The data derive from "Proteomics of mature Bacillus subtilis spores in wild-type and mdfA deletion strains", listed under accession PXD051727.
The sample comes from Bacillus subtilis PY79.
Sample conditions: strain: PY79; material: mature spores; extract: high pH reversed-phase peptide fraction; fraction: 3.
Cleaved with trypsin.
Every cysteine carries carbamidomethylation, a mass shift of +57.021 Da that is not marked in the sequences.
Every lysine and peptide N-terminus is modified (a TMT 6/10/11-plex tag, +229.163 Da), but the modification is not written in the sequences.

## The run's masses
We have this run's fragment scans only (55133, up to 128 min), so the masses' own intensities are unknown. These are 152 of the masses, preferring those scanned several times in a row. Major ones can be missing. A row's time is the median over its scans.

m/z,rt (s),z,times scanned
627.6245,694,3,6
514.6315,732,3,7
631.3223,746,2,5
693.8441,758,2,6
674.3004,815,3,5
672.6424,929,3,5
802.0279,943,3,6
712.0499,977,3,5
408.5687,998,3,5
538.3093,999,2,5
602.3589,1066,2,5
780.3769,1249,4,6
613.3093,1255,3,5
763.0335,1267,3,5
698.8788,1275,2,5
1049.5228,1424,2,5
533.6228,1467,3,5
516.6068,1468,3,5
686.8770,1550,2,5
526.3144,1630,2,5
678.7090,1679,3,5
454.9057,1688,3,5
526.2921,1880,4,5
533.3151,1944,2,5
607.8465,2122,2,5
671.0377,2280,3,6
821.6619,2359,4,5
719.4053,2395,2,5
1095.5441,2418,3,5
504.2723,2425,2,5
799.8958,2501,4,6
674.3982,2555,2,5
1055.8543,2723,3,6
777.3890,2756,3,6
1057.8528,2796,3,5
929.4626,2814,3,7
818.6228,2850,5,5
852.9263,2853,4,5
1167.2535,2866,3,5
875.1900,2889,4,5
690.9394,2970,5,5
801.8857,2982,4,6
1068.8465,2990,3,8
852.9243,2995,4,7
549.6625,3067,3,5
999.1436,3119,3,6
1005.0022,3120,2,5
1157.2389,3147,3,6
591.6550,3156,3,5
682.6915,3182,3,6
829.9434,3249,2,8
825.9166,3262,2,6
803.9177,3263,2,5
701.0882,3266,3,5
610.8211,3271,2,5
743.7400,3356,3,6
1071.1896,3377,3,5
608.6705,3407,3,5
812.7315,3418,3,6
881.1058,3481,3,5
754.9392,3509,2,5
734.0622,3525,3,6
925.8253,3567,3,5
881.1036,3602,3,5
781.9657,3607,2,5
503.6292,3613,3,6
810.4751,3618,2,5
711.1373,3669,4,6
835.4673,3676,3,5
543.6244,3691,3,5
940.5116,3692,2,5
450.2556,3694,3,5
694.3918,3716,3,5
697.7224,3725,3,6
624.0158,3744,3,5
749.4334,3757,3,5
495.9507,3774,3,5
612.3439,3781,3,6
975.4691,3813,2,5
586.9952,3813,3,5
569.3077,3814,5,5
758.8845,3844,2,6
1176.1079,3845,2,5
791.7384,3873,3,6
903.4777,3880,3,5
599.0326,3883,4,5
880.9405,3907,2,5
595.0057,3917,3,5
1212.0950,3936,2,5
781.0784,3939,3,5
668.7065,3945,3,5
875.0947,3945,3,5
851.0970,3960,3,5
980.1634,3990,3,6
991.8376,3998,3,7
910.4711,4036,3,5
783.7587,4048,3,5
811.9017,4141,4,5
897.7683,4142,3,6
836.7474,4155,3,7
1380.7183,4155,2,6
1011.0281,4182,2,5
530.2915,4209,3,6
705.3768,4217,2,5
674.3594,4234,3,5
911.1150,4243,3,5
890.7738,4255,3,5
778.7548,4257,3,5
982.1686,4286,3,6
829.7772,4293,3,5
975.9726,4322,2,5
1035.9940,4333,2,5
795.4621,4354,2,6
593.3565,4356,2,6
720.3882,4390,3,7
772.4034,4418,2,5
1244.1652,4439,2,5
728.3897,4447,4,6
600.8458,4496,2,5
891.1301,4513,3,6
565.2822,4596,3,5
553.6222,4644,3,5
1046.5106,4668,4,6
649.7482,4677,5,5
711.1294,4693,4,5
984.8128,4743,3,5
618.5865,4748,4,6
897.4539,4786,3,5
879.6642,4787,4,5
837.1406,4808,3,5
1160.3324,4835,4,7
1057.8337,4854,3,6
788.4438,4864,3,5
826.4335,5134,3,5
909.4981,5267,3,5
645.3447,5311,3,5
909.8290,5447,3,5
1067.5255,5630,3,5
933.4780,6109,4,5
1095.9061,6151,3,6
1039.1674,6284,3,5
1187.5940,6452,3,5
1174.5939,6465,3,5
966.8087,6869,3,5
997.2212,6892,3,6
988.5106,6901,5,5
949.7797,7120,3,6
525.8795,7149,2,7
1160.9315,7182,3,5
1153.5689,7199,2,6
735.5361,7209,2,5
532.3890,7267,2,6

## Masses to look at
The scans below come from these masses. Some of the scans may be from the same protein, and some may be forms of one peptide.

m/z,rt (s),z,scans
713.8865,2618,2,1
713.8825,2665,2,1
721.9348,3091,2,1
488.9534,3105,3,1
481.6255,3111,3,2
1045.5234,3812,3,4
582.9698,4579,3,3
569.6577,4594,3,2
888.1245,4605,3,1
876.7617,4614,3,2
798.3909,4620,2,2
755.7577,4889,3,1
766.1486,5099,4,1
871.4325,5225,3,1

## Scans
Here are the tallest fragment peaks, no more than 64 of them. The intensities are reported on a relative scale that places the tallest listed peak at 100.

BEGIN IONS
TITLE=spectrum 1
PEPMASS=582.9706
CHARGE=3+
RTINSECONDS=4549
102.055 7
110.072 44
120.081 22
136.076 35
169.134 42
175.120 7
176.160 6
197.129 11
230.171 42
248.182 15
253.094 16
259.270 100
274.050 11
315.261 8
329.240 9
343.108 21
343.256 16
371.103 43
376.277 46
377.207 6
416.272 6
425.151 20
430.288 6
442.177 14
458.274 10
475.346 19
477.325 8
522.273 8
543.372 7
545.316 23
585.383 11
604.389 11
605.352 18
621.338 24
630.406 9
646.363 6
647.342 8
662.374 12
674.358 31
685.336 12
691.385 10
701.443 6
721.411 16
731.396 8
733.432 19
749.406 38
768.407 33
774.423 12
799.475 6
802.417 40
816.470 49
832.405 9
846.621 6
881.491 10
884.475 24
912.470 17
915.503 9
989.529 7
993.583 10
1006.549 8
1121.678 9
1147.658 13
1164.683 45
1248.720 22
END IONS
Labelled peaks: 102.055 imm. E, 120.081 imm. F, 136.076 imm. Y, 175.120 y1, 230.171 tag ion, 329.240 b1, 416.272 b2, 458.274 y4-64, 522.273 y4, 545.316 b3, 621.338 y5-64, 646.363 a4, 674.358 b4, 685.336 y5, 768.407 y6-64, 774.423 a5, 802.417 b5, 832.405 y6, 881.491 y7-64, 915.503 b6
Plausible peptides:
* VSEEQLFYLM[Oxidation]SR	confident
Likely interfering peptide: ISLSADPVEEVK (3+), giving 376.277 y1, 430.288 b2, 475.346 y2, 543.372 b3, 604.389 y3, 630.406 b4, 701.443 b5, 733.432 y4, 816.470 b6

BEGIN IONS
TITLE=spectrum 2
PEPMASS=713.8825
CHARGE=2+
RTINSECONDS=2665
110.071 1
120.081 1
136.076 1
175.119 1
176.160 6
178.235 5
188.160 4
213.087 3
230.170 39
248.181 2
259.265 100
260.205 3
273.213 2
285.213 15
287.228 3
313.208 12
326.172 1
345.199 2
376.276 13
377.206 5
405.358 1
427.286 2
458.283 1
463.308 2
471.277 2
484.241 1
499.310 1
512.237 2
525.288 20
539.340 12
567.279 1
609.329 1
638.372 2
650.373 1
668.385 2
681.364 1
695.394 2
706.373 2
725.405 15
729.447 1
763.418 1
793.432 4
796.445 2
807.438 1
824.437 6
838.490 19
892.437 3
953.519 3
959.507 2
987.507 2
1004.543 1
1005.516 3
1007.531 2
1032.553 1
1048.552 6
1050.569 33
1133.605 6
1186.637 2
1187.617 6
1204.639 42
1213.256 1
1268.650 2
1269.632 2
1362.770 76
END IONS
Labelled peaks: 136.076 imm. Y, 230.170 tag ion, 326.172 int PDI, 376.276 y1, 377.206 b1, 512.237 int PDIGE, 525.288 b3-64, 539.340 y2, 638.372 b4-64, 650.373 y3-18, 668.385 y3, 695.394 b5-64, 725.405 y4, 824.437 b6-64, 838.490 y5, 953.519 y6, 987.507 b7-64, 1032.553 y7-18, 1050.569 y7
Plausible peptides:
* M[Oxidation]PDIGEYK	probable

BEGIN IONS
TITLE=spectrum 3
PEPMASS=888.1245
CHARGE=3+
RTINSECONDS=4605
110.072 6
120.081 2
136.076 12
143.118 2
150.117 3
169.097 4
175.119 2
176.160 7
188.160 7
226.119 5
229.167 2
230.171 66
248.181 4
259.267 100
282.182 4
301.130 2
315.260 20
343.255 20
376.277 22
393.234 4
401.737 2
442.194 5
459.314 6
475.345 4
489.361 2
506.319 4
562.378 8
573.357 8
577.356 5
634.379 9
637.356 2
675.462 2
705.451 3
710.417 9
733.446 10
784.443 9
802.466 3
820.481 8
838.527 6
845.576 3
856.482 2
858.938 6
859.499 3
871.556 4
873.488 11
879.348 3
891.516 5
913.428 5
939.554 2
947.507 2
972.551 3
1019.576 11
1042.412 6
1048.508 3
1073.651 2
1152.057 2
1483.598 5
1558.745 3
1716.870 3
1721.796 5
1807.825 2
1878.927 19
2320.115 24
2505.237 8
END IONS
Labelled peaks: 110.072 imm. H, 136.076 imm. Y, 230.171 tag ion, 376.277 y1, 393.234 b1, 459.314 y2-64, 506.319 b2, 573.357 y3-64, 577.356 b3, 634.379 b4, 637.356 y3, 705.451 a5, 710.417 y4-64, 733.446 b5, 802.466 b6-18, 820.481 b6, 891.516 b7, 972.551 y6-64, 1019.576 b8
Plausible peptides:
* YLAGVSAQYESEVVYHNM[Oxidation]K	confident

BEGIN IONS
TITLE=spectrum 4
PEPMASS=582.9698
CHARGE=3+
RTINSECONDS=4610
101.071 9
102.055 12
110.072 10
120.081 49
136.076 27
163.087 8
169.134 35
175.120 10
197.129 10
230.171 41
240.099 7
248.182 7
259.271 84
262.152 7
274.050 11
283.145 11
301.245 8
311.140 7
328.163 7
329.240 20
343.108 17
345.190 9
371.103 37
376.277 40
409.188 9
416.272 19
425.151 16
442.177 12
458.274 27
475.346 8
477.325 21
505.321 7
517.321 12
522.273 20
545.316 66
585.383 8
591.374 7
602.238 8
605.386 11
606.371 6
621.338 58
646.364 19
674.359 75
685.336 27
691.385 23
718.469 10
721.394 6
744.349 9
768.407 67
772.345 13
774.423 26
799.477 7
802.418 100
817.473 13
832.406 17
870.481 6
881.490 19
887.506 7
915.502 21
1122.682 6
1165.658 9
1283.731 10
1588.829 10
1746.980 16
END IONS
Same precursor as scan 1. Shared peaks include that scan's b3, b4, b5, b6, y1, y4, y5 and y6.
Labelled peaks: 101.071 imm. Q, 102.055 imm. E, 120.081 imm. F, 136.076 imm. Y, 175.120 y1, 230.171 tag ion, 262.152 y2, 301.245 a1, 329.240 b1, 345.190 y3-64, 409.188 y3, 416.272 b2, 458.274 y4-64, 517.321 a3, 522.273 y4, 545.316 b3, 621.338 y5-64, 646.364 a4, 674.359 b4, 685.336 y5, 768.407 y6-64, 774.423 a5, 802.418 b5, 832.406 y6, 881.490 y7-64, 887.506 a6, 915.502 b6
Plausible peptides:
* VSEEQLFYLM[Oxidation]SR	confident

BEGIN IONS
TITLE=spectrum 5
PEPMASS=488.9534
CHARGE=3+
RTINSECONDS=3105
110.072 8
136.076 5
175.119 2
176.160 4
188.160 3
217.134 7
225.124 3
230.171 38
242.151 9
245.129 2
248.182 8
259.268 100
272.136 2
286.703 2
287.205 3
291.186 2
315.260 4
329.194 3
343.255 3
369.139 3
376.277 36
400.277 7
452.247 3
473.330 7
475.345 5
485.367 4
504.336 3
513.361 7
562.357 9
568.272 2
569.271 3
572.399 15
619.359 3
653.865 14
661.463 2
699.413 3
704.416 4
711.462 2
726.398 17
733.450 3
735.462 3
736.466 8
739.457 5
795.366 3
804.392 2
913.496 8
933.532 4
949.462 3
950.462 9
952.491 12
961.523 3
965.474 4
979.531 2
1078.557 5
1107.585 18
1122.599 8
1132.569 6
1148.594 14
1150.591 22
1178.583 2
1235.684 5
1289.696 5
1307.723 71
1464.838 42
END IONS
Labelled peaks: 230.171 tag ion, 315.260 a1, 343.255 b1, 376.277 y1, 400.277 b2, 485.367 a3, 504.336 y2, 513.361 b3, 711.462 a5, 726.398 y4, 739.457 b5, 952.491 y6, 961.523 b7, 1122.599 y8
Plausible peptides:
* LGIPEAEQK, carrying a sodium ion in place of a proton (+21.982 Da) at an undetermined site	probable

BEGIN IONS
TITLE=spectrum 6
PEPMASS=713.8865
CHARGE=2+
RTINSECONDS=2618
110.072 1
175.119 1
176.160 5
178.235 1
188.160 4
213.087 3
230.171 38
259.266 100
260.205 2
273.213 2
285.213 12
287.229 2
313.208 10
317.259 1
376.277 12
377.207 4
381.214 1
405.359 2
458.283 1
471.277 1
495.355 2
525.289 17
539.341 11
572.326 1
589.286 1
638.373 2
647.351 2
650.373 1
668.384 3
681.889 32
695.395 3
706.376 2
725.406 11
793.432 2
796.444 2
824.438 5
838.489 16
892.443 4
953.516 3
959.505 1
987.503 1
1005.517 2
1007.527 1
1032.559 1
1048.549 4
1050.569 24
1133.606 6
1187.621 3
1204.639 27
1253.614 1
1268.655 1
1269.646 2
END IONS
Same precursor as scan 2. The peaks in common include that scan's b1, y1, y2, y3, y4, y5, y6 and y7.
Labelled peaks: 230.171 tag ion, 376.277 y1, 377.207 b1, 525.289 b3-64, 539.341 y2, 589.286 b3, 638.373 b4-64, 650.373 y3-18, 668.384 y3, 681.889 p-64^2, 695.395 b5-64, 725.406 y4, 824.438 b6-64, 838.489 y5, 953.516 y6, 987.503 b7-64, 1032.559 y7-18, 1050.569 y7
Plausible peptides:
* M[Oxidation]PDIGEYK	confident

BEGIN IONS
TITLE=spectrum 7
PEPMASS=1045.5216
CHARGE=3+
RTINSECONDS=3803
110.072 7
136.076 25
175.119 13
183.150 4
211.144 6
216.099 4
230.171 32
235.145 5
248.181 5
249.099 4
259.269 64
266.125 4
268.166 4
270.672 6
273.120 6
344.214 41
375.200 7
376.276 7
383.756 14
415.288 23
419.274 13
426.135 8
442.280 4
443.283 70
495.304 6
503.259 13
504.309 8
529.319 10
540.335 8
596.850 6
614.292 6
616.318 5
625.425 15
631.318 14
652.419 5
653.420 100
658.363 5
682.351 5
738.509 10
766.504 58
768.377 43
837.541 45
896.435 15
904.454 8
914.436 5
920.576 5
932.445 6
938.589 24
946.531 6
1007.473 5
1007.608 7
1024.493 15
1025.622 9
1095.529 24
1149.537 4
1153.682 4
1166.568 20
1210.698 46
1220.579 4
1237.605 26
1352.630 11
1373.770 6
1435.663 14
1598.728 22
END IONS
Labelled peaks: 110.072 imm. H, 136.076 imm. Y, 175.119 y1, 183.150 int PI-28, 211.144 int PI, 216.099 int SQ, 230.171 tag ion, 266.125 int QH, 273.120 int SQG, 344.214 b1, 375.200 y3, 415.288 a2, 426.135 int YM[Oxidation]D, 443.283 b2, 503.259 y4, 540.335 b3, 614.292 y5-17, 625.425 a4, 631.318 y5, 653.420 b4, 738.509 a5, 766.504 b5, 768.377 y6, 837.541 b6, 896.435 y7, 920.576 b7-18, 938.589 b7, 1007.473 y8-17, 1007.608 b8-18, 1024.493 y8, 1025.622 b8, 1095.529 y9, 1149.537 y10-17, 1153.682 b9, 1166.568 y10, 1210.698 b10, 1220.579 y11-17, 1237.605 y11, 1352.630 y12, 1373.770 b11, 1435.663 y13-64, 1598.728 y14-64
Plausible peptides:
* NVPIIATSQGYVYM[Oxidation]DAAAQQHQQAER	confident

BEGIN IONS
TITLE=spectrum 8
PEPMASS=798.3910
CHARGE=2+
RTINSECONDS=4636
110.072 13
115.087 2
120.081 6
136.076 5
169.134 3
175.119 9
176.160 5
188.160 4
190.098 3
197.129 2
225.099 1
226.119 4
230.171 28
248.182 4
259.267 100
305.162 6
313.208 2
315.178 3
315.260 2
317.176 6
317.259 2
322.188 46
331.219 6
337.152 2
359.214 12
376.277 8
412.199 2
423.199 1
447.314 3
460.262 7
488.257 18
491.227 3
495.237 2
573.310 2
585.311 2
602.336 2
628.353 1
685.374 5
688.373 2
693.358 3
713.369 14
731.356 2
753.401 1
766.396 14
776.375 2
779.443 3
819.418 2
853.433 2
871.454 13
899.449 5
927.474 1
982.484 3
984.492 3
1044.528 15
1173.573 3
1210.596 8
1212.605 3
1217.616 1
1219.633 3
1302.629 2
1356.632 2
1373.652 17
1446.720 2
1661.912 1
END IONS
Labelled peaks: 120.081 imm. F, 175.119 y1, 230.171 tag ion, 305.162 y2-17, 322.188 y2, 331.219 a1, 359.214 b1, 412.199 int PQW, 460.262 a2, 488.257 b2, 585.311 b3, 685.374 a4, 713.369 b4, 766.396 p-64^2, 819.418 y6-64, 871.454 a5, 899.449 b5, 982.484 b6-64, 1044.528 y8-64, 1173.573 y9-64, 1210.596 b8-64
Plausible peptides:
* EEPQWM[Oxidation]LDFR	confident

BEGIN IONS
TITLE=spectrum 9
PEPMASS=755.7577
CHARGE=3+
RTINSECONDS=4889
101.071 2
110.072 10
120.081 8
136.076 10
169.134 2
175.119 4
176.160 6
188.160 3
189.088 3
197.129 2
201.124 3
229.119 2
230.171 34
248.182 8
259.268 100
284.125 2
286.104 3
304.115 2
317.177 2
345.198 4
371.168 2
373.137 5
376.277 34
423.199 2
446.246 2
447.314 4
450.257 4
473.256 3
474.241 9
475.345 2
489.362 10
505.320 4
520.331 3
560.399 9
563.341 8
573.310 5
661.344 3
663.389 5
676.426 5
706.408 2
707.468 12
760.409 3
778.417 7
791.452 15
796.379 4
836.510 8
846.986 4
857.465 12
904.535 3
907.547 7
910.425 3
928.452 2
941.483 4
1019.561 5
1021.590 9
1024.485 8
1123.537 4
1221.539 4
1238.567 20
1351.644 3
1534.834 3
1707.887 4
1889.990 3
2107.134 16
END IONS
Labelled peaks: 101.071 imm. Q, 120.081 imm. F, 230.171 tag ion, 345.198 b1, 376.277 y1, 446.246 a2, 474.241 b2, 573.310 b3, 846.986 y10^2, 928.452 b6, 1889.990 b12
Plausible peptides:
* DEVPEEIKQTFDK	likely

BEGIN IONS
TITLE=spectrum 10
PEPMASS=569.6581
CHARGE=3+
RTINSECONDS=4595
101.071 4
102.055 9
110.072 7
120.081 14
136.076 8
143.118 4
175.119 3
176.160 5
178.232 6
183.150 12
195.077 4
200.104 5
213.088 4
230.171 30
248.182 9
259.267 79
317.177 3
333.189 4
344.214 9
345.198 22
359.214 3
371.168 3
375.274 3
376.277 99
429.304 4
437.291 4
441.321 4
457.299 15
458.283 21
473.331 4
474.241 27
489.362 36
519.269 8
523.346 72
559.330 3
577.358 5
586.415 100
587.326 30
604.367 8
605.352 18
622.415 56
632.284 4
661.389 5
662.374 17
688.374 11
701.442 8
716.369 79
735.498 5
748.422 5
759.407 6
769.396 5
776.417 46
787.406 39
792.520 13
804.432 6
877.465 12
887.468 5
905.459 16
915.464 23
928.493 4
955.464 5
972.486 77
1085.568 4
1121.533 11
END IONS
Labelled peaks: 101.071 imm. Q, 102.055 imm. E, 120.081 imm. F, 200.104 int AQ, 230.171 tag ion, 359.214 b1, 376.277 y1, 474.241 b2, 523.346 y2, 559.330 a3, 587.326 b3, 622.415 y3, 688.374 a4, 716.369 b4, 735.498 y4, 759.407 a5, 769.396 b5-18, 787.406 b5, 792.520 y5, 887.468 a6, 915.464 b6, 955.464 b7-17, 972.486 b7, 1085.568 b8
Plausible peptides:
* EDLEAQGIVFK	probable

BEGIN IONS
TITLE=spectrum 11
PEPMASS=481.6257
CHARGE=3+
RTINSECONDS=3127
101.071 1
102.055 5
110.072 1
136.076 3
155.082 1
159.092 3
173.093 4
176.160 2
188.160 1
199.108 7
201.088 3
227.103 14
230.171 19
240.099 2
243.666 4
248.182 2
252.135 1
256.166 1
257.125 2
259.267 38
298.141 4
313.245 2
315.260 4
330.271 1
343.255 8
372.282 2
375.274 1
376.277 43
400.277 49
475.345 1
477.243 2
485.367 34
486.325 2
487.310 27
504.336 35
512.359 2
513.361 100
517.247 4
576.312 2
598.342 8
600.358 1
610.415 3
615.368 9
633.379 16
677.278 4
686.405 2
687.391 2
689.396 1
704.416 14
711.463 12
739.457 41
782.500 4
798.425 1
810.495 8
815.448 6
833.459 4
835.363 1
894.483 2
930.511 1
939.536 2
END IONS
Relative to scan 5, the neutral mass is about 21.98 Da lighter. Recurring here: scan 5's b1, b2, b3, b5, y1 and y2. Shifted by that mass: that scan's b7 to 939.536, y4 to 704.416, y6 to 930.511.
Labelled peaks: 101.071 imm. Q, 102.055 imm. E, 173.093 int EA-28, 199.108 int PE-28, 201.088 int EA, 227.103 int PE, 230.171 tag ion, 298.141 int PEA, 315.260 a1, 343.255 b1, 372.282 a2, 376.277 y1, 400.277 b2, 485.367 a3, 486.325 y2-18, 487.310 y2-17, 504.336 y2, 513.361 b3, 610.415 b4, 615.368 y3-18, 633.379 y3, 686.405 y4-18, 687.391 y4-17, 704.416 y4, 711.463 a5, 739.457 b5, 782.500 a6, 810.495 b6, 815.448 y5-18, 833.459 y5, 930.511 y6, 939.536 b7
Plausible peptides:
* LGIPEAEQK	confident

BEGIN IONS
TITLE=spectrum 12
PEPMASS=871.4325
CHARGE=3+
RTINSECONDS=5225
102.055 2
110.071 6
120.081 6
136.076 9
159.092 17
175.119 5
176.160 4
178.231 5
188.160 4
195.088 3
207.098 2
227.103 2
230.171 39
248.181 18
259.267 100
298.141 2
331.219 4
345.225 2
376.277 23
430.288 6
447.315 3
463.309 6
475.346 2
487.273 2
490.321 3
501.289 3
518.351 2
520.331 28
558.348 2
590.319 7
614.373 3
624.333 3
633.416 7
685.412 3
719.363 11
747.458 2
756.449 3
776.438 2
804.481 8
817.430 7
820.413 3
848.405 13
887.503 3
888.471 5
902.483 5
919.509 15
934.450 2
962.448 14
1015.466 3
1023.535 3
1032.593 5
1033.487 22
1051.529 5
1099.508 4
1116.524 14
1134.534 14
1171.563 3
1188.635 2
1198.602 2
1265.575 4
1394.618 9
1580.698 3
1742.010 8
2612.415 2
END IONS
Labelled peaks: 102.055 imm. E, 159.092 imm. W, 230.171 tag ion, 331.219 b1, 376.277 y1, 430.288 b2, 463.309 y2, 520.331 y3, 590.319 b3, 633.416 y4, 719.363 b4, 747.458 y5, 804.481 y6, 820.413 a5, 848.405 b5, 902.483 y7-17, 919.509 y7, 934.450 a6, 962.448 b6, 1015.466 b7-18, 1032.593 y8, 1033.487 b7, 1116.524 b8-18, 1134.534 b8, 1265.575 b9, 1394.618 b10, 1580.698 b11
Plausible peptides:
* TVCEENATMEWIDGNIGSK	confident

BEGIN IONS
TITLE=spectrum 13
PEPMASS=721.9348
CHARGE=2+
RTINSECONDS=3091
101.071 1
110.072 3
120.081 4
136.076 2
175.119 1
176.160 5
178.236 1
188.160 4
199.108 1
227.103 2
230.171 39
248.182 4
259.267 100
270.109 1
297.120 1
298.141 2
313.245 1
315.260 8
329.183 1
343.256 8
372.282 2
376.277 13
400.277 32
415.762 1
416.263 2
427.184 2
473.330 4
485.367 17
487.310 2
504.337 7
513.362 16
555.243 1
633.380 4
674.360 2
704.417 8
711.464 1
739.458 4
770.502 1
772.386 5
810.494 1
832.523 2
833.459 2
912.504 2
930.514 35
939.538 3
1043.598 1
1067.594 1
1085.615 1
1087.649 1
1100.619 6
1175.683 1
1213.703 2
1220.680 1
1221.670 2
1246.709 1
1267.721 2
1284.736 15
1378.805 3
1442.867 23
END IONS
The same neutral mass as scan 11, at another charge. Recurring here: that scan's b6, b7, y1, y2, y3, y4, y5 and y6.
Labelled peaks: 101.071 imm. Q, 199.108 int PE-28, 227.103 int PE, 230.171 tag ion, 298.141 int PEA, 315.260 a1, 343.256 b1, 372.282 a2, 376.277 y1, 400.277 b2, 427.184 int PEAE, 485.367 a3, 487.310 y2-17, 504.337 y2, 513.362 b3, 555.243 int PEAEQ, 633.380 y3, 704.417 y4, 711.464 a5, 739.458 b5, 810.494 b6, 833.459 y5, 912.504 y6-18, 930.514 y6, 939.538 b7, 1043.598 y7, 1067.594 b8, 1100.619 y8, 1442.867 p
Plausible peptides:
* LGIPEAEQK	confident

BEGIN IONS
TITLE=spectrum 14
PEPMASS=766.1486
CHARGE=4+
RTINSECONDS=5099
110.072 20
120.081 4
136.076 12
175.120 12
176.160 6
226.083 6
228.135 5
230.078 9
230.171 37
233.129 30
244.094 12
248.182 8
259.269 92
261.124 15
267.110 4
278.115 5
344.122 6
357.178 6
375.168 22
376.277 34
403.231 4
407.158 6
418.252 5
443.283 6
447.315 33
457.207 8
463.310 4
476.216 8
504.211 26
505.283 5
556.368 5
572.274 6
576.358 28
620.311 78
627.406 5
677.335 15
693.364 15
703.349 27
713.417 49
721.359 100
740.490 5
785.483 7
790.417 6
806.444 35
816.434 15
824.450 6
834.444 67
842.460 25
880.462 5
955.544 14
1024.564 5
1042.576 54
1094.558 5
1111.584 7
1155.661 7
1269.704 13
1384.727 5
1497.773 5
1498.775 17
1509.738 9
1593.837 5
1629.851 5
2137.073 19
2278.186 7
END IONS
Labelled peaks: 110.072 imm. H, 136.076 imm. Y, 226.083 int NE-18, 228.135 int LN, 230.078 int ND, 230.171 tag ion, 233.129 int PY-28, 244.094 int NE, 261.124 int PY, 267.110 int EH, 278.115 int YN, 344.122 int NDN, 357.178 int NEI, 375.168 int PYN, 376.277 y1, 407.158 int YNE, 418.252 b2, 447.315 y2, 457.207 int LNDN, 504.211 int PYNE, 505.283 b3, 576.358 y3, 620.311 b4, 693.364 a5, 703.349 b5-18, 713.417 y4, 721.359 b5, 806.444 a6, 816.434 b6-18, 824.450 y5-18, 834.444 b6, 842.460 y5, 955.544 y6, 1024.564 y7-18, 1042.576 y7, 1094.558 b8, 1155.661 y8, 1269.704 y9, 1384.727 y10, 1498.775 y11, 1593.837 y12-18
Plausible peptides:
* STSDTIPYNEILNDNISLEHEAK	confident

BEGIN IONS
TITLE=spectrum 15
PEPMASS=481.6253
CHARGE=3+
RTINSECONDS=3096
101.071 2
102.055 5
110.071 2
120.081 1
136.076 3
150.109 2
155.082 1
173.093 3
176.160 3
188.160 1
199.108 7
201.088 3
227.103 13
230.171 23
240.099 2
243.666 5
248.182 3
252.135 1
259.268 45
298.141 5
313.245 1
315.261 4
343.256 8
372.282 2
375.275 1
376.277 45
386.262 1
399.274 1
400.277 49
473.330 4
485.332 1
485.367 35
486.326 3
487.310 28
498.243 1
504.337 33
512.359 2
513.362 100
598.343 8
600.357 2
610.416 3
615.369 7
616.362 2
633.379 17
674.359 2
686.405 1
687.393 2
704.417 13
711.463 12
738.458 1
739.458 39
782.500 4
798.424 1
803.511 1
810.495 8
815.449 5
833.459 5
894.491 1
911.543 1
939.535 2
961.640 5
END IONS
The same neutral mass as scan 13, at another charge and at about the same time. The peaks in common include that scan's b5, b6, b7, y1, y2, y3, y4 and y5.
Labelled peaks: 101.071 imm. Q, 102.055 imm. E, 173.093 int EA-28, 199.108 int PE-28, 201.088 int EA, 227.103 int PE, 230.171 tag ion, 298.141 int PEA, 315.261 a1, 343.256 b1, 372.282 a2, 376.277 y1, 400.277 b2, 485.367 a3, 486.326 y2-18, 487.310 y2-17, 504.337 y2, 513.362 b3, 610.416 b4, 615.369 y3-18, 633.379 y3, 686.405 y4-18, 687.393 y4-17, 704.417 y4, 711.463 a5, 739.458 b5, 782.500 a6, 810.495 b6, 815.449 y5-18, 833.459 y5, 911.543 a7, 939.535 b7
Plausible peptides:
* LGIPEAEQK	confident

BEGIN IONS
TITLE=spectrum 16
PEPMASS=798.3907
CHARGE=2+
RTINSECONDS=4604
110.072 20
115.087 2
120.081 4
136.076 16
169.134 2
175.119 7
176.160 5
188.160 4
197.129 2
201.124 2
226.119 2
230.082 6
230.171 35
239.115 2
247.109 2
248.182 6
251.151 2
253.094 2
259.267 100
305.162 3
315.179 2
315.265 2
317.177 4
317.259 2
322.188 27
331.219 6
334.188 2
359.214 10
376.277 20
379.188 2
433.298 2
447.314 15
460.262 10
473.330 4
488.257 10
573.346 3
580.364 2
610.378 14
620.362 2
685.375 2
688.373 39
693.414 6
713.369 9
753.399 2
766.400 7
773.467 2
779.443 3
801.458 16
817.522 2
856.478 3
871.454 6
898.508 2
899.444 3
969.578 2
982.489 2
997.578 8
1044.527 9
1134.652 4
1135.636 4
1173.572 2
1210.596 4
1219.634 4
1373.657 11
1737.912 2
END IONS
The same precursor as scan 8. The peaks in common include scan 8's b1, b2, b4, b5, y1 and y2.
Labelled peaks: 120.081 imm. F, 175.119 y1, 230.171 tag ion, 305.162 y2-17, 322.188 y2, 331.219 a1, 359.214 b1, 460.262 a2, 488.257 b2, 685.375 a4, 713.369 b4, 871.454 a5, 899.444 b5, 982.489 b6-64, 1044.527 y8-64, 1173.572 y9-64, 1210.596 b8-64
Plausible peptides:
* EEPQWM[Oxidation]LDFR	confident

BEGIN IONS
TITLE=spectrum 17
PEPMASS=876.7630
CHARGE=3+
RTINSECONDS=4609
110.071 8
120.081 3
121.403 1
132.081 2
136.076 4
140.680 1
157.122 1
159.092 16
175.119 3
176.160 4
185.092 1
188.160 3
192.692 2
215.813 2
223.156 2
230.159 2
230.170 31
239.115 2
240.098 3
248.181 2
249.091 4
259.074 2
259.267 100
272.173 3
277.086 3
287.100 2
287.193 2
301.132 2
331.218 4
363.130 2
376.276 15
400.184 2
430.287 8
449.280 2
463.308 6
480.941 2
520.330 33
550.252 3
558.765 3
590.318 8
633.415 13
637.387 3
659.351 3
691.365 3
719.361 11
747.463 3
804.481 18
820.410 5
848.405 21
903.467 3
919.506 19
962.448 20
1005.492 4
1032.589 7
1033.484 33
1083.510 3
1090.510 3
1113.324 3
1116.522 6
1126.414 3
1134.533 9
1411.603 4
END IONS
Against scan 12, this peptide measures about 15.99 Da heavier. The peaks in common include scan 12's y1, y2, y3, y4, y5, y6, y7 and y8.
Labelled peaks: 159.092 imm. W, 223.156 y2-18^2, 230.170 tag ion, 249.091 int TM[Oxidation], 259.074 int M[Oxidation]E-18, 277.086 int M[Oxidation]E, 287.100 int DGN, 331.218 b1, 376.276 y1, 400.184 int IDGN, 430.287 b2, 463.308 y2, 520.330 y3, 590.318 b3, 633.415 y4, 691.365 a4, 719.361 b4, 747.463 y5, 804.481 y6, 820.410 a5, 848.405 b5, 919.506 y7, 962.448 b6, 1005.492 a7, 1032.589 y8, 1033.484 b7, 1116.522 b8-18, 1134.533 b8
Plausible peptides:
* TVCEENATM[Oxidation]EWIDGNIGSK	confident

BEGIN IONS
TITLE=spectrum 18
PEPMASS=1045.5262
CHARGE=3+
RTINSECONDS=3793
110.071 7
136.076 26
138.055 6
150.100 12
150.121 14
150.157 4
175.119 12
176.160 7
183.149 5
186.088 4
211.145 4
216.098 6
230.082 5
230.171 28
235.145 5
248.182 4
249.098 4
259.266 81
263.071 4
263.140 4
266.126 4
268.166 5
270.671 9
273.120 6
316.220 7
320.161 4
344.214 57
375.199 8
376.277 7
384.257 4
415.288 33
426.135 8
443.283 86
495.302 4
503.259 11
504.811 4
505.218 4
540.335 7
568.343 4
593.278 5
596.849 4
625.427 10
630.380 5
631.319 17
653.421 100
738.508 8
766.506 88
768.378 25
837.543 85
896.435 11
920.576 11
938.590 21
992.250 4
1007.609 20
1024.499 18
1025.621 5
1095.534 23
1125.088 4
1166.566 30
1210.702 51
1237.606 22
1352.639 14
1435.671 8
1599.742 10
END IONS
Same precursor as scan 7 and at about the same time. The peaks in common include that scan's y5, y6, y7, y8, y9, y10, y11 and y12.
Labelled peaks: 110.071 imm. H, 136.076 imm. Y, 175.119 y1, 183.149 int PI-28, 186.088 int QG, 211.145 int PI, 216.098 int SQ, 230.171 tag ion, 235.145 int YV-28, 263.071 int M[Oxidation]D, 263.140 int YV, 266.126 int QH, 273.120 int SQG, 316.220 a1, 320.161 int GYV, 344.214 b1, 375.199 y3, 415.288 a2, 426.135 int YM[Oxidation]D, 443.283 b2, 503.259 y4, 540.335 b3, 625.427 a4, 631.319 y5, 653.421 b4, 738.508 a5, 766.506 b5, 768.378 y6, 837.543 b6, 896.435 y7, 920.576 b7-18, 938.590 b7, 1007.609 b8-18, 1024.499 y8, 1025.621 b8, 1095.534 y9, 1166.566 y10, 1210.702 b10, 1237.606 y11, 1352.639 y12, 1435.671 y13-64
Plausible peptides:
* NVPIIATSQGYVYM[Oxidation]DAAAQQHQQAER	confident

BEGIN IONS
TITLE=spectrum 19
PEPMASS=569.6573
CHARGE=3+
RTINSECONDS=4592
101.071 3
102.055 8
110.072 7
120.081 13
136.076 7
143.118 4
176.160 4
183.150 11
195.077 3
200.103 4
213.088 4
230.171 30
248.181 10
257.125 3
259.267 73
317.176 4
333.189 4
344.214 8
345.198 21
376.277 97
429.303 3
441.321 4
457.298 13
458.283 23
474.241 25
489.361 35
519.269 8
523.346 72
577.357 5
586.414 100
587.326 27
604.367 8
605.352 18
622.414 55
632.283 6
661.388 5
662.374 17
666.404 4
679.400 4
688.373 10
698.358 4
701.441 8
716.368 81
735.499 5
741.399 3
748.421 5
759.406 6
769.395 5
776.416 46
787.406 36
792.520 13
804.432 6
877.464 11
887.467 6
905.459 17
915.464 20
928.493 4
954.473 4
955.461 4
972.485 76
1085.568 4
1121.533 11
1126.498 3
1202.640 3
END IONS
Same precursor as scan 10 and at about the same time. Recurring here: that scan's b6, b7, b8, y1, y2, y3, y4 and y5.
Labelled peaks: 101.071 imm. Q, 102.055 imm. E, 120.081 imm. F, 200.103 int AQ, 230.171 tag ion, 257.125 int AQG, 376.277 y1, 474.241 b2, 523.346 y2, 587.326 b3, 622.414 y3, 688.373 a4, 698.358 b4-18, 716.368 b4, 735.499 y4, 759.406 a5, 769.395 b5-18, 787.406 b5, 792.520 y5, 887.467 a6, 915.464 b6, 954.473 b7-18, 955.461 b7-17, 972.485 b7, 1085.568 b8
Plausible peptides:
* EDLEAQGIVFK	probable

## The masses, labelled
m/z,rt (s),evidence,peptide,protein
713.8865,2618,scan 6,M[Oxidation]PDIGEYK,sufB
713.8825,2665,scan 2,M[Oxidation]PDIGEYK,sufB
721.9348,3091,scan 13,LGIPEAEQK,sufB
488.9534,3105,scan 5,LGIPEAEQK with a sodium ion in place of a proton (+21.982 Da) (unlocalised),sufB
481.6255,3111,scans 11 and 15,LGIPEAEQK,sufB
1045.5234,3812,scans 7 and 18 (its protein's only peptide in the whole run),NVPIIATSQGYVYM[Oxidation]DAAAQQHQQAER,nadR (rests on one peptide)
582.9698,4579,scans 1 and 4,VSEEQLFYLM[Oxidation]SR,sufB
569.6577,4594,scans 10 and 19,EDLEAQGIVFK,sufB
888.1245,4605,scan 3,YLAGVSAQYESEVVYHNM[Oxidation]K,sufB
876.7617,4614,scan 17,TVCEENATM[Oxidation]EWIDGNIGSK,sufB
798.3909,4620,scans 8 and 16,EEPQWM[Oxidation]LDFR,sufB
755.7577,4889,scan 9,DEVPEEIKQTFDK (uncertain),"sufB, if the peptide is right"
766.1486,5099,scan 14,STSDTIPYNEILNDNISLEHEAK,sufB
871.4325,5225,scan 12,TVCEENATMEWIDGNIGSK,sufB

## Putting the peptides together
- Scans 1, 2, 3, 4, 5, 6, 8, 10, 11, 12, 13, 14, 15, 16, 17 and 19: 8 peptides of Iron-sulfur cluster assembly protein SufB (sufB, O32162). These scans cover residues 5-12, 42-51, 106-144, 276-294, 384-406 and 410-421 of its 465 residues. Scan 9 may belong here too.